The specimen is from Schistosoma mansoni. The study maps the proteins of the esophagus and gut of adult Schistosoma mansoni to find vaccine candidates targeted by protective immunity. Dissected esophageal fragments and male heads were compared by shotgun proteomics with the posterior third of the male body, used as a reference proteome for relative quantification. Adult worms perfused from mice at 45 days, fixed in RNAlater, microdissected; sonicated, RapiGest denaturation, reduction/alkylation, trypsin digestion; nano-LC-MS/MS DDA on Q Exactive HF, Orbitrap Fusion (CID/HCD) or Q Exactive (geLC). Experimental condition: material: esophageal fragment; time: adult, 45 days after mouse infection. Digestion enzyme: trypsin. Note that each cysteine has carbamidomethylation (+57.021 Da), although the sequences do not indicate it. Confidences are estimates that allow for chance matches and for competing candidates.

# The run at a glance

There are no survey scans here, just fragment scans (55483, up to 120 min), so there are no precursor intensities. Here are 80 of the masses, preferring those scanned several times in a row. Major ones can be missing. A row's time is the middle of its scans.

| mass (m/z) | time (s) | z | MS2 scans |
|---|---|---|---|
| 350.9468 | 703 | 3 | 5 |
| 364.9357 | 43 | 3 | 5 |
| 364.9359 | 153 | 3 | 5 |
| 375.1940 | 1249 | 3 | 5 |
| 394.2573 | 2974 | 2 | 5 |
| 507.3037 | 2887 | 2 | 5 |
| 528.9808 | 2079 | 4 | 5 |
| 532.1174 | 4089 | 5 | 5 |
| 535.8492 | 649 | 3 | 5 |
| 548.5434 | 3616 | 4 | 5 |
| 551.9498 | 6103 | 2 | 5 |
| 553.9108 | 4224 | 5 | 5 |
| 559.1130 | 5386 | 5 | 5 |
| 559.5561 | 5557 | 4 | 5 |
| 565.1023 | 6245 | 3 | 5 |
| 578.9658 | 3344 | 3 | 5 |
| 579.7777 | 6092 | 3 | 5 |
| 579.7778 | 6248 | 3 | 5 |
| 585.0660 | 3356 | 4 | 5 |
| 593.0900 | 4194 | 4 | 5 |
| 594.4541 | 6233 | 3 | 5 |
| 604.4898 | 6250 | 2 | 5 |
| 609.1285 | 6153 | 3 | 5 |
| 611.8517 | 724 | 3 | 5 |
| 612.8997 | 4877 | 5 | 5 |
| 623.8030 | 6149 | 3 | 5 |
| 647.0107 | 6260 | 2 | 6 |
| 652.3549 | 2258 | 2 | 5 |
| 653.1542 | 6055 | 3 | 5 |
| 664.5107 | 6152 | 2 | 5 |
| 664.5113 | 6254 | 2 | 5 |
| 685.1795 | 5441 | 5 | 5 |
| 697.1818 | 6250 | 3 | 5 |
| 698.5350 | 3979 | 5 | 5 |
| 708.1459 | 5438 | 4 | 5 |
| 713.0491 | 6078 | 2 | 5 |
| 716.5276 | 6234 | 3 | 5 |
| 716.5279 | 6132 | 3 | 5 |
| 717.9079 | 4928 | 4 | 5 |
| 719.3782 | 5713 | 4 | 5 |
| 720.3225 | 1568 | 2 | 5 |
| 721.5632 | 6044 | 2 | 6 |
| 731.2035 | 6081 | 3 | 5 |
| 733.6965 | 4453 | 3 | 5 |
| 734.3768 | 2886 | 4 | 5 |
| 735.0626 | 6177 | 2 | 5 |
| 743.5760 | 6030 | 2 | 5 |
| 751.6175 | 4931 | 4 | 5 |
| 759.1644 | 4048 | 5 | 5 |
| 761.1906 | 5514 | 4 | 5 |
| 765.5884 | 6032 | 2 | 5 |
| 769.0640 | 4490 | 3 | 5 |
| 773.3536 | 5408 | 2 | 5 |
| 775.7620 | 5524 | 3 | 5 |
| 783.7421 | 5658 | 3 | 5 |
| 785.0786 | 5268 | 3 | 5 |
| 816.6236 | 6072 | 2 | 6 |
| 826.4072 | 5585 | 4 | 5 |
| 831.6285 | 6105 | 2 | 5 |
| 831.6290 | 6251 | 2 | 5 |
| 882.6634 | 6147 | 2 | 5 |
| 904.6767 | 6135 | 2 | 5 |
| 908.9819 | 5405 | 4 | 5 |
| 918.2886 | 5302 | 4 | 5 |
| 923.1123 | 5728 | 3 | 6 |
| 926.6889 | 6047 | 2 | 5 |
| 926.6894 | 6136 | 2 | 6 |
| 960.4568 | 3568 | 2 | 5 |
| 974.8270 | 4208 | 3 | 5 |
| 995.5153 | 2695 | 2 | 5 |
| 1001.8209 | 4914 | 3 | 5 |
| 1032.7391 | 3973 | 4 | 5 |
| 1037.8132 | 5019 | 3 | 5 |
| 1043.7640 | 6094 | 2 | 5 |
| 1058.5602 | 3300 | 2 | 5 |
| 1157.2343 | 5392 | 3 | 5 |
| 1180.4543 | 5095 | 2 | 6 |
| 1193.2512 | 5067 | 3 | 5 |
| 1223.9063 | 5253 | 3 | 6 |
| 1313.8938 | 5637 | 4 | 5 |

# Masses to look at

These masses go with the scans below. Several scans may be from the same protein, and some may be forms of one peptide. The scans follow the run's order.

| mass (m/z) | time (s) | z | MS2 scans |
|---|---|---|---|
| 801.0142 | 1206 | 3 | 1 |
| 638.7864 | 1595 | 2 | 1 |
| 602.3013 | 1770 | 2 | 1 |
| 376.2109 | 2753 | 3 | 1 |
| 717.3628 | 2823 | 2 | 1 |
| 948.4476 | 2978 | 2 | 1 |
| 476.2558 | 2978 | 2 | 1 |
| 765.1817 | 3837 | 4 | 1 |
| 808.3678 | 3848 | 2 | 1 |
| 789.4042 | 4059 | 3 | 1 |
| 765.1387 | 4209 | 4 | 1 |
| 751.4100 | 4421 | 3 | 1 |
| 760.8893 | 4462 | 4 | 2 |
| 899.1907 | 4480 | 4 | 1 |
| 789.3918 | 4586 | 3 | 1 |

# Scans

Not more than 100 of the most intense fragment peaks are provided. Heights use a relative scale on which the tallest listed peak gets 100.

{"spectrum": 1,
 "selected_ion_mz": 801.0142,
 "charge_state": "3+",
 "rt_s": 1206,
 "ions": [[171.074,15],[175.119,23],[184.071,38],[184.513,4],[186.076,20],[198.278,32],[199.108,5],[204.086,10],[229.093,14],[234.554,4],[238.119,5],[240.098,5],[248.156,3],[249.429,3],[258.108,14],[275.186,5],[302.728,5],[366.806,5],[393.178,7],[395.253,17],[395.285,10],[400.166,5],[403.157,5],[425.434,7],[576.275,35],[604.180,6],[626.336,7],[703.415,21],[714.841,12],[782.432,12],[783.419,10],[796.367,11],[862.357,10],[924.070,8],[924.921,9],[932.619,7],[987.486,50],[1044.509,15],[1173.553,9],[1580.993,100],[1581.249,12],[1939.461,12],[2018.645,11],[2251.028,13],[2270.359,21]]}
Peptide matches: not identified

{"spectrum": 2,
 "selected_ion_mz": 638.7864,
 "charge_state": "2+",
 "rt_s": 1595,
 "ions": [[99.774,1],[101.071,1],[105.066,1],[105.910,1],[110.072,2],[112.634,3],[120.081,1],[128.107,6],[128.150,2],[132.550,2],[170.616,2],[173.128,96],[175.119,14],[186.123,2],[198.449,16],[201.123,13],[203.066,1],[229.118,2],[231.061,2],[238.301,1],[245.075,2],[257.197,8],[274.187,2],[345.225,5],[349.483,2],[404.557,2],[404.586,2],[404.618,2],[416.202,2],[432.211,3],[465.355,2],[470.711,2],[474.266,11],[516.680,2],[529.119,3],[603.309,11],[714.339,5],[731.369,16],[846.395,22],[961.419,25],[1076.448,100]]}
Peptide matches:
#1 SIDDDQEEAVR - 0.99
Source protein: Putative dual-specificity phosphatase (G4VR73)
What each peak is:
101.071  Q immonium
173.128  a2
175.119  y1
201.123  b2
203.066  internal DD-CO
229.118  internal ID
231.061  internal DD
274.187  y2
345.225  y3
474.266  y4
603.309  y5
714.339  y6-NH3
731.369  y6
846.395  y7
961.419  y8
1076.448  y9

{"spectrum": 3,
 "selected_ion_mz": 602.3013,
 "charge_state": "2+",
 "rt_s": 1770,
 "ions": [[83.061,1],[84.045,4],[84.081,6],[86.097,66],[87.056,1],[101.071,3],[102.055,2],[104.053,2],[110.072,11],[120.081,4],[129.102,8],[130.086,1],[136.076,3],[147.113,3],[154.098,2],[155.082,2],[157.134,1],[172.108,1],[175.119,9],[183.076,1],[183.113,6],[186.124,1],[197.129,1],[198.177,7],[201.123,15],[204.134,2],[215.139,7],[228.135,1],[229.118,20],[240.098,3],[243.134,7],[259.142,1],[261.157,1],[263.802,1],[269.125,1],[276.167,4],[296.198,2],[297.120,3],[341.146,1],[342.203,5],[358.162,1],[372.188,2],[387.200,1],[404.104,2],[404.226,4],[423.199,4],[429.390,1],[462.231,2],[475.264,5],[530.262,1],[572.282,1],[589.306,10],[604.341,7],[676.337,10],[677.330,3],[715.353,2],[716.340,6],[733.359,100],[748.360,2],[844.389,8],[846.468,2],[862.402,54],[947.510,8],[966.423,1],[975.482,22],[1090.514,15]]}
Peptide matches:
#1 LDLEGSNAQTR - 0.99
Source protein: Exportin-2 (A0A3Q0KLC3)
What each peak is:
84.045  E-H2O immonium
86.097  L/I immonium
87.056  N immonium
101.071  Q immonium
102.055  E immonium
175.119  y1
201.123  a2
215.139  internal LE-CO
229.118  b2
243.134  internal LE
259.142  y2-NH3
276.167  y2
342.203  b3
358.162  internal DLE
387.200  y3-NH3
404.226  y3
475.264  y4
572.282  y5-NH3
589.306  y5
676.337  y6
715.353  y7-H2O
716.340  y7-NH3
733.359  y7
844.389  y8-H2O
862.402  y8
975.482  y9
1090.514  y10

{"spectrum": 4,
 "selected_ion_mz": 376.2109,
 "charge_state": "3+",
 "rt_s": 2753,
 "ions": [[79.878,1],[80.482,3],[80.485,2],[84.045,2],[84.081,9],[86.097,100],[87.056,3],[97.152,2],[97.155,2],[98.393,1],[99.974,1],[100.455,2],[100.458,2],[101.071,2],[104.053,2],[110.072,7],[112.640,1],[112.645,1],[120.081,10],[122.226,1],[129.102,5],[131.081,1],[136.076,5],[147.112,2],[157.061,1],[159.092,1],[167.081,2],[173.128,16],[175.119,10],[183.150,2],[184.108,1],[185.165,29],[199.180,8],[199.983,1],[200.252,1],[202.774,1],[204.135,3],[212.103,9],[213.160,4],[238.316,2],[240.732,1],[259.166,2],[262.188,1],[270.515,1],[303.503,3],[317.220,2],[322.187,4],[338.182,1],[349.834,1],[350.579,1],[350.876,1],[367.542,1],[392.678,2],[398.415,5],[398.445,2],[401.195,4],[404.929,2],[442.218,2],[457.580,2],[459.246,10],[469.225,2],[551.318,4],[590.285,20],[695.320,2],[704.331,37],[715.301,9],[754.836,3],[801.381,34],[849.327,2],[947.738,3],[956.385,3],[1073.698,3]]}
Peptide matches:
#1 VILPNMHFR - 0.99
Source protein: Exportin-2 (A0A3Q0KLC3)
What each peak is:
86.097  L/I immonium
87.056  N immonium
104.053  M immonium
110.072  H immonium
120.081  F immonium
175.119  y1
184.108  internal PN-CO
185.165  a2
212.103  internal PN
213.160  b2
322.187  y2
392.678  y6-NH3++
401.195  y6++
442.218  y3-NH3
459.246  y3
590.285  y4
704.331  y5
801.381  y6

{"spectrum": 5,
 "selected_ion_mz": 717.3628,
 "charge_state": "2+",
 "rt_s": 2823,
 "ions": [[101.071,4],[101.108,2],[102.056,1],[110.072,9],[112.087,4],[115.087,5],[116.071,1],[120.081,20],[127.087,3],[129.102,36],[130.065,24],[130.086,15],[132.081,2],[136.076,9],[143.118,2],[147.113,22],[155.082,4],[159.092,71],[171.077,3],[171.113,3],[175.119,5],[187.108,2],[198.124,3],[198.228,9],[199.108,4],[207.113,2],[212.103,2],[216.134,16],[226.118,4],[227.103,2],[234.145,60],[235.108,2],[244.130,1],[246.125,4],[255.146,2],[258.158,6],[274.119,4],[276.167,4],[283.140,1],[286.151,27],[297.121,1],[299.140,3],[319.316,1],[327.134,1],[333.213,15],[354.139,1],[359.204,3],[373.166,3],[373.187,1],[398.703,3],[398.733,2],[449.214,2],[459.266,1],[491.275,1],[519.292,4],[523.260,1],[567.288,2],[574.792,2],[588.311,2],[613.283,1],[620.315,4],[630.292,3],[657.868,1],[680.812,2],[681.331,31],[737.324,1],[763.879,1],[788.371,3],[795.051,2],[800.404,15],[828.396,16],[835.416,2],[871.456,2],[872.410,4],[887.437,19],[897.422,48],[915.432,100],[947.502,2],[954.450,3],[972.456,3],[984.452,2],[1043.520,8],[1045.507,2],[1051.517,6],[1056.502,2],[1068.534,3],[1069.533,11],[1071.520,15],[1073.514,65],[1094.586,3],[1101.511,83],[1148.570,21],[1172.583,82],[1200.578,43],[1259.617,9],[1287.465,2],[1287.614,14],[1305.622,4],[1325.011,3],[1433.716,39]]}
Peptide matches:
#1 [Acetyl]-SRPPSNFSWVSK - 0.99
Source protein: Putative dual-specificity phosphatase (G4VR73)
What each peak is:
101.108  K immonium
102.056  a1
112.087  R-NH3 immonium
120.081  F immonium
129.102  y1-H2O
130.086  y1-NH3
147.113  y1
159.092  W immonium
187.108  internal VS
207.113  internal FS-CO
216.134  y2-H2O
234.145  y2
235.108  internal FS
246.125  internal SW-CO
258.158  a2
274.119  internal SW
286.151  b2
333.213  y3
373.187  internal SWV
449.214  b8-H2O++
519.292  y4
567.288  b5
574.792  y10++
588.311  y5-H2O
630.292  internal PPSNFS
681.331  b6
800.404  a7
828.396  b7
887.437  a8
897.422  b8-H2O
915.432  b8
1051.517  y9
1073.514  a9
1101.511  b9
1148.570  y10
1172.583  a10
1200.578  b10
1259.617  a11
1287.614  b11
1433.716  prec

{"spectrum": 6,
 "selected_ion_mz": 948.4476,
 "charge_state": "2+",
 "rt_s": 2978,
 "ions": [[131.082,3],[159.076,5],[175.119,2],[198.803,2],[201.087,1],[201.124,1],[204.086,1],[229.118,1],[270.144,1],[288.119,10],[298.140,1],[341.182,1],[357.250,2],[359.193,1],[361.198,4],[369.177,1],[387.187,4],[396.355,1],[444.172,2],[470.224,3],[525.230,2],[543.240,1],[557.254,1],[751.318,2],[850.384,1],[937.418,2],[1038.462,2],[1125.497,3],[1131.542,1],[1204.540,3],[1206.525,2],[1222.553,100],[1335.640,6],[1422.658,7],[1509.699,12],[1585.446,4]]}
Peptide matches:
#1 SAEVSSLPSTSVCTEWR - 0.99
Source protein: Exportin-2 (A0A3Q0KLC3)
What each peak is:
131.082  a2
159.076  b2
175.119  y1
201.087  internal AE
201.124  internal SL
229.118  internal EV
288.119  b3
359.193  a4
361.198  y2
369.177  b4-H2O
387.187  b4
543.240  b6-H2O
751.318  y5
850.384  y6
937.418  y7
1038.462  y8
1125.497  y9
1204.540  y10-H2O
1222.553  y10
1335.640  y11
1422.658  y12
1509.699  y13

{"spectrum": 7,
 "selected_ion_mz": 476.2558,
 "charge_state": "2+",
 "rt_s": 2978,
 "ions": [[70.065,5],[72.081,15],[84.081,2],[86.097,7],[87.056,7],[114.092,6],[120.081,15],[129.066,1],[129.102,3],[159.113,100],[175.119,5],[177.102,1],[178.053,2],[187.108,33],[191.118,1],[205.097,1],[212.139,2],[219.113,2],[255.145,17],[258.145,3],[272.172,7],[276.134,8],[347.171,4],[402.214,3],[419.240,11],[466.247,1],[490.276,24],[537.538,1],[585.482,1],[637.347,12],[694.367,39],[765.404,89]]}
Peptide matches:
#1 SVAGFAFPR - 0.99
Source protein: Putative dual-specificity phosphatase (G4VR73)
What each peak is:
70.065  P immonium
72.081  V immonium
120.081  F immonium
129.066  internal AG
159.113  a2
175.119  y1
177.102  internal GF-CO
187.108  b2
191.118  internal FA-CO
205.097  internal GF
219.113  internal FA
255.145  y2-NH3
258.145  b3
272.172  y2
276.134  internal AGF
347.171  internal AGFA
402.214  y3-NH3
419.240  y3
490.276  y4
637.347  y5
694.367  y6
765.404  y7

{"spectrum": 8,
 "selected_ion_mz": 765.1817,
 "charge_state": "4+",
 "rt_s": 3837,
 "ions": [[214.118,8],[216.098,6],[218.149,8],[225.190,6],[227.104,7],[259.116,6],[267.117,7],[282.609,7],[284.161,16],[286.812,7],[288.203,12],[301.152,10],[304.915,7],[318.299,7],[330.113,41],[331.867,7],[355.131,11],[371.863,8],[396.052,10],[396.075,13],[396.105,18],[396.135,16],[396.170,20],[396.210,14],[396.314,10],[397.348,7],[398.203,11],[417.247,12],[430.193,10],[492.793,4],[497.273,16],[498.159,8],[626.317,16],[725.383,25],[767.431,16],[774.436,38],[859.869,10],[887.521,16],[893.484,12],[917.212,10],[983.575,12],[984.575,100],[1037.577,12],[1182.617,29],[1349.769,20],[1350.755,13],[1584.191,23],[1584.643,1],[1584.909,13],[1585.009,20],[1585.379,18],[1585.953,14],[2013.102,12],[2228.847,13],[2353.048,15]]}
Peptide matches:
#1 PVSNVEVPSLQPVRDPVLFPLGLKEEAK - 0.90
Source protein: mitogen-activated protein kinase kinase (G4V782)
What each peak is:
218.149  y2
284.161  b3
301.152  internal VSN
398.203  b4
430.193  internal SNVE
492.793  y9++
497.273  b5
626.317  b6
725.383  b7
774.436  y7
887.521  y8
984.575  y9
1037.577  b19++

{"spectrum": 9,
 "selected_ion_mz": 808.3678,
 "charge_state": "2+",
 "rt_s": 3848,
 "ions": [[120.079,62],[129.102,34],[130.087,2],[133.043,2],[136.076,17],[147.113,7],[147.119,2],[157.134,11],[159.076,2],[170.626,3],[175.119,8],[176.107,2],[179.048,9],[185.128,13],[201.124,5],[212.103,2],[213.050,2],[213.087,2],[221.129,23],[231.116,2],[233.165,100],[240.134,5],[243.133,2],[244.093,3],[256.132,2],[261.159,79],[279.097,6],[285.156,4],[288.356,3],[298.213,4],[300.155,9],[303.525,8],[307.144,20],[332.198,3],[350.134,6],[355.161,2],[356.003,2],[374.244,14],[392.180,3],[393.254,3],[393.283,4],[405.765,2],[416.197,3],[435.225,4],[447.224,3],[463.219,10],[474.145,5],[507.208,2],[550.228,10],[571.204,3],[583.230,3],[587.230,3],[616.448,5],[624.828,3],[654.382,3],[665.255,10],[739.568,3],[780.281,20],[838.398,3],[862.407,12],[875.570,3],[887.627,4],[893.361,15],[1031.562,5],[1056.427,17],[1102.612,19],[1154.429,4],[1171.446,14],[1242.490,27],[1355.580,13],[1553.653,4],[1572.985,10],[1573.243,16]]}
Peptide matches:
#1 IFLADYLDDNEKC - 0.99
Source protein: mitogen-activated protein kinase kinase (G4V782)
What each peak is:
120.079  F immonium
133.043  C(cam) immonium
136.076  Y immonium
157.134  internal LA-CO
179.048  y1
185.128  internal LA
233.165  a2
244.093  internal NE
261.159  b2
279.097  internal DY
300.155  internal LAD
307.144  y2
332.198  internal FLA
350.134  internal ADY
374.244  b3
392.180  internal DYL
447.224  internal FLAD
463.219  internal LADY
474.145  internal DDNE
507.208  internal DYLD
550.228  y4
665.255  y5
780.281  y6
893.361  y7
1056.427  y8
1154.429  y9-NH3
1171.446  y9
1242.490  y10
1355.580  y11

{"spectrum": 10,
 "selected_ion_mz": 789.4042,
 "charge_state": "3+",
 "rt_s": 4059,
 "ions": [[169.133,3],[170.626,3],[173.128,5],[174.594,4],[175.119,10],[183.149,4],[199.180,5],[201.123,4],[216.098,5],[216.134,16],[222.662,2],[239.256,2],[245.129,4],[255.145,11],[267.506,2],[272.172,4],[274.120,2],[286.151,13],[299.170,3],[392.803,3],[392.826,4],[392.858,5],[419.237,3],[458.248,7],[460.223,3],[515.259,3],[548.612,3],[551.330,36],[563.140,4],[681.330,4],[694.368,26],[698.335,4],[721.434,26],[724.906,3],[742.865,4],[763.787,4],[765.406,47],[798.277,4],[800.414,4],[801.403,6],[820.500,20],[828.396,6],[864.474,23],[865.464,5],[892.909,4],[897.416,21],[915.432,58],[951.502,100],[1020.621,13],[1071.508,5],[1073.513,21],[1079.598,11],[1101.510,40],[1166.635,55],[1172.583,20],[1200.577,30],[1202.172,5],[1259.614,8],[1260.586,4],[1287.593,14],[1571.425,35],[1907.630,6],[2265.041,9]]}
Compared with scan 5, this peptide measures about 932.48 Da heavier. The peaks in common include that scan's b2, b6, b7, b8, b9 and b10. Moved by the same mass: that scan's y1 to 1079.598 (y10 here), y2 to 1166.635 (y11 here).
Peptide matches:
#1 [Acetyl]-SRPPSNFSWVSKSVAGFAFPR - 0.99
Source protein: Putative dual-specificity phosphatase (G4VR73)
What each peak is:
175.119  y1
216.134  internal SK
245.129  internal FP
255.145  y2-NH3
272.172  y2
274.120  internal SW
286.151  b2
419.237  y3
681.330  b6
694.368  y6
742.865  b13-H2O++
765.406  y7
801.403  b14++
828.396  b7
864.474  y8
897.416  b8-H2O
915.432  b8
951.502  y9
1073.513  a9
1079.598  y10
1101.510  b9
1166.635  y11
1172.583  a10
1200.577  b10

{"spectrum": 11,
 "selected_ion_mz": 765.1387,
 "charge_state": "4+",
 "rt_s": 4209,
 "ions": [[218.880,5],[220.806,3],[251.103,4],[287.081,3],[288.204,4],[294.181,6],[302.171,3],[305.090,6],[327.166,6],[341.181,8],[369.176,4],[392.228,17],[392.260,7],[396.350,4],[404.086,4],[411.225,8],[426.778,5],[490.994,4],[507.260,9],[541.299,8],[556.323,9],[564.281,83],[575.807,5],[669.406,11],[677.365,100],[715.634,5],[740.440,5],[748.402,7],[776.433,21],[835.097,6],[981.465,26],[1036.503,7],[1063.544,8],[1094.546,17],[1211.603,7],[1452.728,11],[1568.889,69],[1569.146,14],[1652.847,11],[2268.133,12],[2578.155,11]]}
Peptide matches:
#1 GRAGTILACYLAYKNNLDADQAIM[Oxidation]ELR as its M+1 isotope - 0.85
Source protein: Putative dual-specificity phosphatase (G4VR73)
What each peak is:
288.204  y2
556.323  b6
564.281  y4
669.406  b7
677.365  y5
740.440  b8
748.402  y6
1063.544  b10
1652.847  b15

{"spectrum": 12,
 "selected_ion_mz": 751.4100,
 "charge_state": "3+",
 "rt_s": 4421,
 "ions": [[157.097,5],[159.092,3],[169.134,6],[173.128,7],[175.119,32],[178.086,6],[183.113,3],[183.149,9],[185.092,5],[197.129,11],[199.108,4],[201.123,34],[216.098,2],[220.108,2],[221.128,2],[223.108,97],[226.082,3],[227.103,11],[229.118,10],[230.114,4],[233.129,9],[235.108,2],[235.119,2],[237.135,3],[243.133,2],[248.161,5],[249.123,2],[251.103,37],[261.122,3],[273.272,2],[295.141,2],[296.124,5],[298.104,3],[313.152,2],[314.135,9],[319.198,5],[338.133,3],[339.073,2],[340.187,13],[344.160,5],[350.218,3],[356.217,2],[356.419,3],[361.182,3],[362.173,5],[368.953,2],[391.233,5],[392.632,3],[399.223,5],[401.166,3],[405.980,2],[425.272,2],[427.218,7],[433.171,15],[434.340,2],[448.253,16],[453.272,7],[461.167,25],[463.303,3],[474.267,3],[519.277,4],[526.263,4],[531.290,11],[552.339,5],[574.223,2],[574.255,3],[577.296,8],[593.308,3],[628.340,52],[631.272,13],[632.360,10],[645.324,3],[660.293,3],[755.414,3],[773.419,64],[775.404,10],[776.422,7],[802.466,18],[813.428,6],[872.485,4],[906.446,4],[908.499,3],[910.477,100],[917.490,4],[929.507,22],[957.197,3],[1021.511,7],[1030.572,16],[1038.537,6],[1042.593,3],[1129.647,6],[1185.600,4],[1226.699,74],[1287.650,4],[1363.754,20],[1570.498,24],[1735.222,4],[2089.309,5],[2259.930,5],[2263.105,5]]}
Peptide matches:
#1 SYSPELIVHPVLDGILAEATK - 0.99
Source protein: ATP-dependent (S)-NAD(P)H-hydrate dehydratase (G4LYI8)
What each peak is:
223.108  a2
248.161  y2
251.103  b2
296.124  internal SPE-H2O
314.135  internal SPE
319.198  y3
338.133  b3
340.187  internal PEL
350.218  internal IVH
356.217  internal ELI
399.223  internal LDGI
427.218  internal SPEL
453.272  internal PELI
463.303  internal LIVH
519.277  y5
552.339  internal PELIV
632.360  y6
802.466  y8
917.490  y9
1030.572  y10
1129.647  y11
1226.699  y12
1363.754  y13

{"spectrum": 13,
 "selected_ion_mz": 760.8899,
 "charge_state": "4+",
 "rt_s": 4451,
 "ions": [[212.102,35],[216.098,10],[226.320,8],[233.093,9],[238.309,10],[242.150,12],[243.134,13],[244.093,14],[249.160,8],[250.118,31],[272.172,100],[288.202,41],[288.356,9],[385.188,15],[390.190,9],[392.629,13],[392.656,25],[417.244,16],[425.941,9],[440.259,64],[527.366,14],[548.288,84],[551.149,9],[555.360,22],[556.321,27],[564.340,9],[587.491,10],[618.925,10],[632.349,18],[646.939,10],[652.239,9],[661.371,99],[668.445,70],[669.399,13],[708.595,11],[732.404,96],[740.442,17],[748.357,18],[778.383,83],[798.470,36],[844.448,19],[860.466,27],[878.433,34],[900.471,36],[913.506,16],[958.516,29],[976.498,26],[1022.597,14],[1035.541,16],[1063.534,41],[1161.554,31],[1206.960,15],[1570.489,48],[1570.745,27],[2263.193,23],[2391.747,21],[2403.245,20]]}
Peptide matches:
#1 GRAGTILACYLAYKNNLDADQAIMELR - 0.90
Source protein: Putative dual-specificity phosphatase (G4VR73)
What each peak is:
288.202  y2
417.244  y3
548.288  y4
556.321  b6
661.371  y5
669.399  b7
732.404  y6
740.442  b8
860.466  y7
900.471  b9
1035.541  a10
1063.534  b10
1161.554  y10

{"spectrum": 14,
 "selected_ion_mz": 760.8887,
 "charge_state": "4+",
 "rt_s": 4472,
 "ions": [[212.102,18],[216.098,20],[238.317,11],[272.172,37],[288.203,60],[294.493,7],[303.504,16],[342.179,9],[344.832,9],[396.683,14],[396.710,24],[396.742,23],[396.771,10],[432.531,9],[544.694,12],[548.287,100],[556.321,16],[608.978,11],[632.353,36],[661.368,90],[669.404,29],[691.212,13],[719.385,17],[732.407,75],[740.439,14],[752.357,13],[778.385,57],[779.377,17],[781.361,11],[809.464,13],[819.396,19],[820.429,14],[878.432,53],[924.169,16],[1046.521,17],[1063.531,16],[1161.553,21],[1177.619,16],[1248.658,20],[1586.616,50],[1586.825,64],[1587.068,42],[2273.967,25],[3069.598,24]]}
Same precursor as scan 13 and at about the same time. The peaks in common include scan 13's b7, b8, b10, y2, y4, y5, y6 and y10.
Peptide matches:
#1 GRAGTILACYLAYKNNLDADQAIMELR - 0.90
Source protein: Putative dual-specificity phosphatase (G4VR73)
What each peak is:
288.203  y2
342.179  internal NNL
548.287  y4
556.321  b6
661.368  y5
669.404  b7
732.407  y6
740.439  b8
1046.521  y9
1063.531  b10
1161.553  y10

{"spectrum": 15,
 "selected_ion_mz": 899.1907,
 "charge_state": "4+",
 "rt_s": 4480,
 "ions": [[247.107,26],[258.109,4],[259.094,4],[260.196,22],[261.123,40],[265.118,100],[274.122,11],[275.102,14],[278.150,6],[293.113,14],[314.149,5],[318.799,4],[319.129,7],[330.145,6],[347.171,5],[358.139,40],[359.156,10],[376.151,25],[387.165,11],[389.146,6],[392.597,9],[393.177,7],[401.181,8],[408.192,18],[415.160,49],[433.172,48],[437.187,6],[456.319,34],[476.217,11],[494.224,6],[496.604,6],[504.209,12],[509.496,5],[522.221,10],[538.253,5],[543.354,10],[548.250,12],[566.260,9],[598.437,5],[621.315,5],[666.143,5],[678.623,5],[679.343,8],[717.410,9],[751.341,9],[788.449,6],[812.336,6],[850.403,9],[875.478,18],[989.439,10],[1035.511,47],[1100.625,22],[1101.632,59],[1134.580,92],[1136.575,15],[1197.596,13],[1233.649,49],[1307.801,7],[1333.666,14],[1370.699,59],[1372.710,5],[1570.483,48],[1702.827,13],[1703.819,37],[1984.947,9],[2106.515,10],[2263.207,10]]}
Peptide matches:
#1 EYTGAPYFSAISALHCGADLVHVVCSASSSPVIK - 0.90
Source protein: ATP-dependent (S)-NAD(P)H-hydrate dehydratase (G4LYI8)
What each peak is:
260.196  y2
261.123  internal PY
265.118  a2
275.102  b2-H2O
293.113  b2
359.156  internal SSSP
376.151  b3-H2O
393.177  internal YTGA
408.192  internal PYF
433.172  b4-H2O
456.319  y4
494.224  a5
504.209  b5-H2O
522.221  b5
543.354  y5
566.260  internal PYFSA
679.343  internal PYFSAI
717.410  y7
788.449  y8
875.478  y9
1035.511  y10
1134.580  y11
1197.596  y23++
1233.649  y12
1370.699  y13

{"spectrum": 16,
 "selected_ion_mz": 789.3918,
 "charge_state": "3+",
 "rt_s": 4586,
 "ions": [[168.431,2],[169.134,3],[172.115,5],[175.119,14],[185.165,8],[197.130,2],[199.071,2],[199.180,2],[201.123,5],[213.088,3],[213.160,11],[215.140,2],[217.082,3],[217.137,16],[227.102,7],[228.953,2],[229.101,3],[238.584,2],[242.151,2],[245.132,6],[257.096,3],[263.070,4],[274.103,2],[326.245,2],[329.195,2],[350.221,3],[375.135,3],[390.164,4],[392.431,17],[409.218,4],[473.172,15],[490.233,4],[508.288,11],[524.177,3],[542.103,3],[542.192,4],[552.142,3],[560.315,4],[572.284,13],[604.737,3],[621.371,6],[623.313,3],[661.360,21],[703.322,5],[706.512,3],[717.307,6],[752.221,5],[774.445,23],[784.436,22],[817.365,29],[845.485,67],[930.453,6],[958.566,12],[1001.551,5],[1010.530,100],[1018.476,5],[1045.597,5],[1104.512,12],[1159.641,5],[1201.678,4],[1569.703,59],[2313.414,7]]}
Peptide matches:
#1 VCDFGISADLENSIALTNIGTR - 0.90
Source protein: mitogen-activated protein kinase kinase (G4V782)
What each peak is:
175.119  y1
274.103  internal SAD
375.135  b3
560.315  y5
661.360  y6
774.445  y7
845.485  y8
958.566  y9
1045.597  y10
1159.641  y11

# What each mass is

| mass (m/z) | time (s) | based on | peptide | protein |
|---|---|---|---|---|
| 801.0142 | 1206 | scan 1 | unassigned | - |
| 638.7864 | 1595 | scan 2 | SIDDDQEEAVR | Putative dual-specificity phosphatase (G4VR73) |
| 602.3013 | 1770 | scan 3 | LDLEGSNAQTR | Exportin-2 (A0A3Q0KLC3) |
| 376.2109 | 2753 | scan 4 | VILPNMHFR | Exportin-2 (A0A3Q0KLC3) |
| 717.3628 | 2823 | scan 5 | [Acetyl]-SRPPSNFSWVSK | Putative dual-specificity phosphatase (G4VR73) |
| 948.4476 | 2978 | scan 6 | SAEVSSLPSTSVCTEWR | Exportin-2 (A0A3Q0KLC3) |
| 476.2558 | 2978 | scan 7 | SVAGFAFPR | Putative dual-specificity phosphatase (G4VR73) |
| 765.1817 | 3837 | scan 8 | PVSNVEVPSLQPVRDPVLFPLGLKEEAK | mitogen-activated protein kinase kinase (G4V782) |
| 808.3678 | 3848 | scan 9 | IFLADYLDDNEKC | mitogen-activated protein kinase kinase (G4V782) |
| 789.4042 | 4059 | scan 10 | [Acetyl]-SRPPSNFSWVSKSVAGFAFPR | Putative dual-specificity phosphatase (G4VR73) |
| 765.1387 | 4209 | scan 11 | GRAGTILACYLAYKNNLDADQAIM[Oxidation]ELR as its M+1 isotope | Putative dual-specificity phosphatase (G4VR73) |
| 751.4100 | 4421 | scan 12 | SYSPELIVHPVLDGILAEATK | ATP-dependent (S)-NAD(P)H-hydrate dehydratase (G4LYI8) |
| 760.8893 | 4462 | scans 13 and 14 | GRAGTILACYLAYKNNLDADQAIMELR | Putative dual-specificity phosphatase (G4VR73) |
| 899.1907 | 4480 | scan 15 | EYTGAPYFSAISALHCGADLVHVVCSASSSPVIK | ATP-dependent (S)-NAD(P)H-hydrate dehydratase (G4LYI8) |
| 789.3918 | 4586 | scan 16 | VCDFGISADLENSIALTNIGTR | mitogen-activated protein kinase kinase (G4V782) |

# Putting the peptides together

- Scans 2, 5, 7, 10, 11, 13 and 14: 5 peptides of Putative dual-specificity phosphatase (G4VR73). These scans cover residues 2-22, 100-126 and 132-142 of its 150 residues.
- Scans 3, 4 and 6: 3 peptides of Exportin-2 (A0A3Q0KLC3). These scans cover residues 354-362, 379-389 and 882-898 of its 1049 residues.
- Scans 8, 9 and 16: 3 peptides of mitogen-activated protein kinase kinase (G4V782). These scans cover residues 2-29, 184-205 and 316-328 of its 328 residues.
- Scans 12 and 15: 2 peptides of ATP-dependent (S)-NAD(P)H-hydrate dehydratase (G4LYI8). These scans cover residues 32-86 of its 294 residues.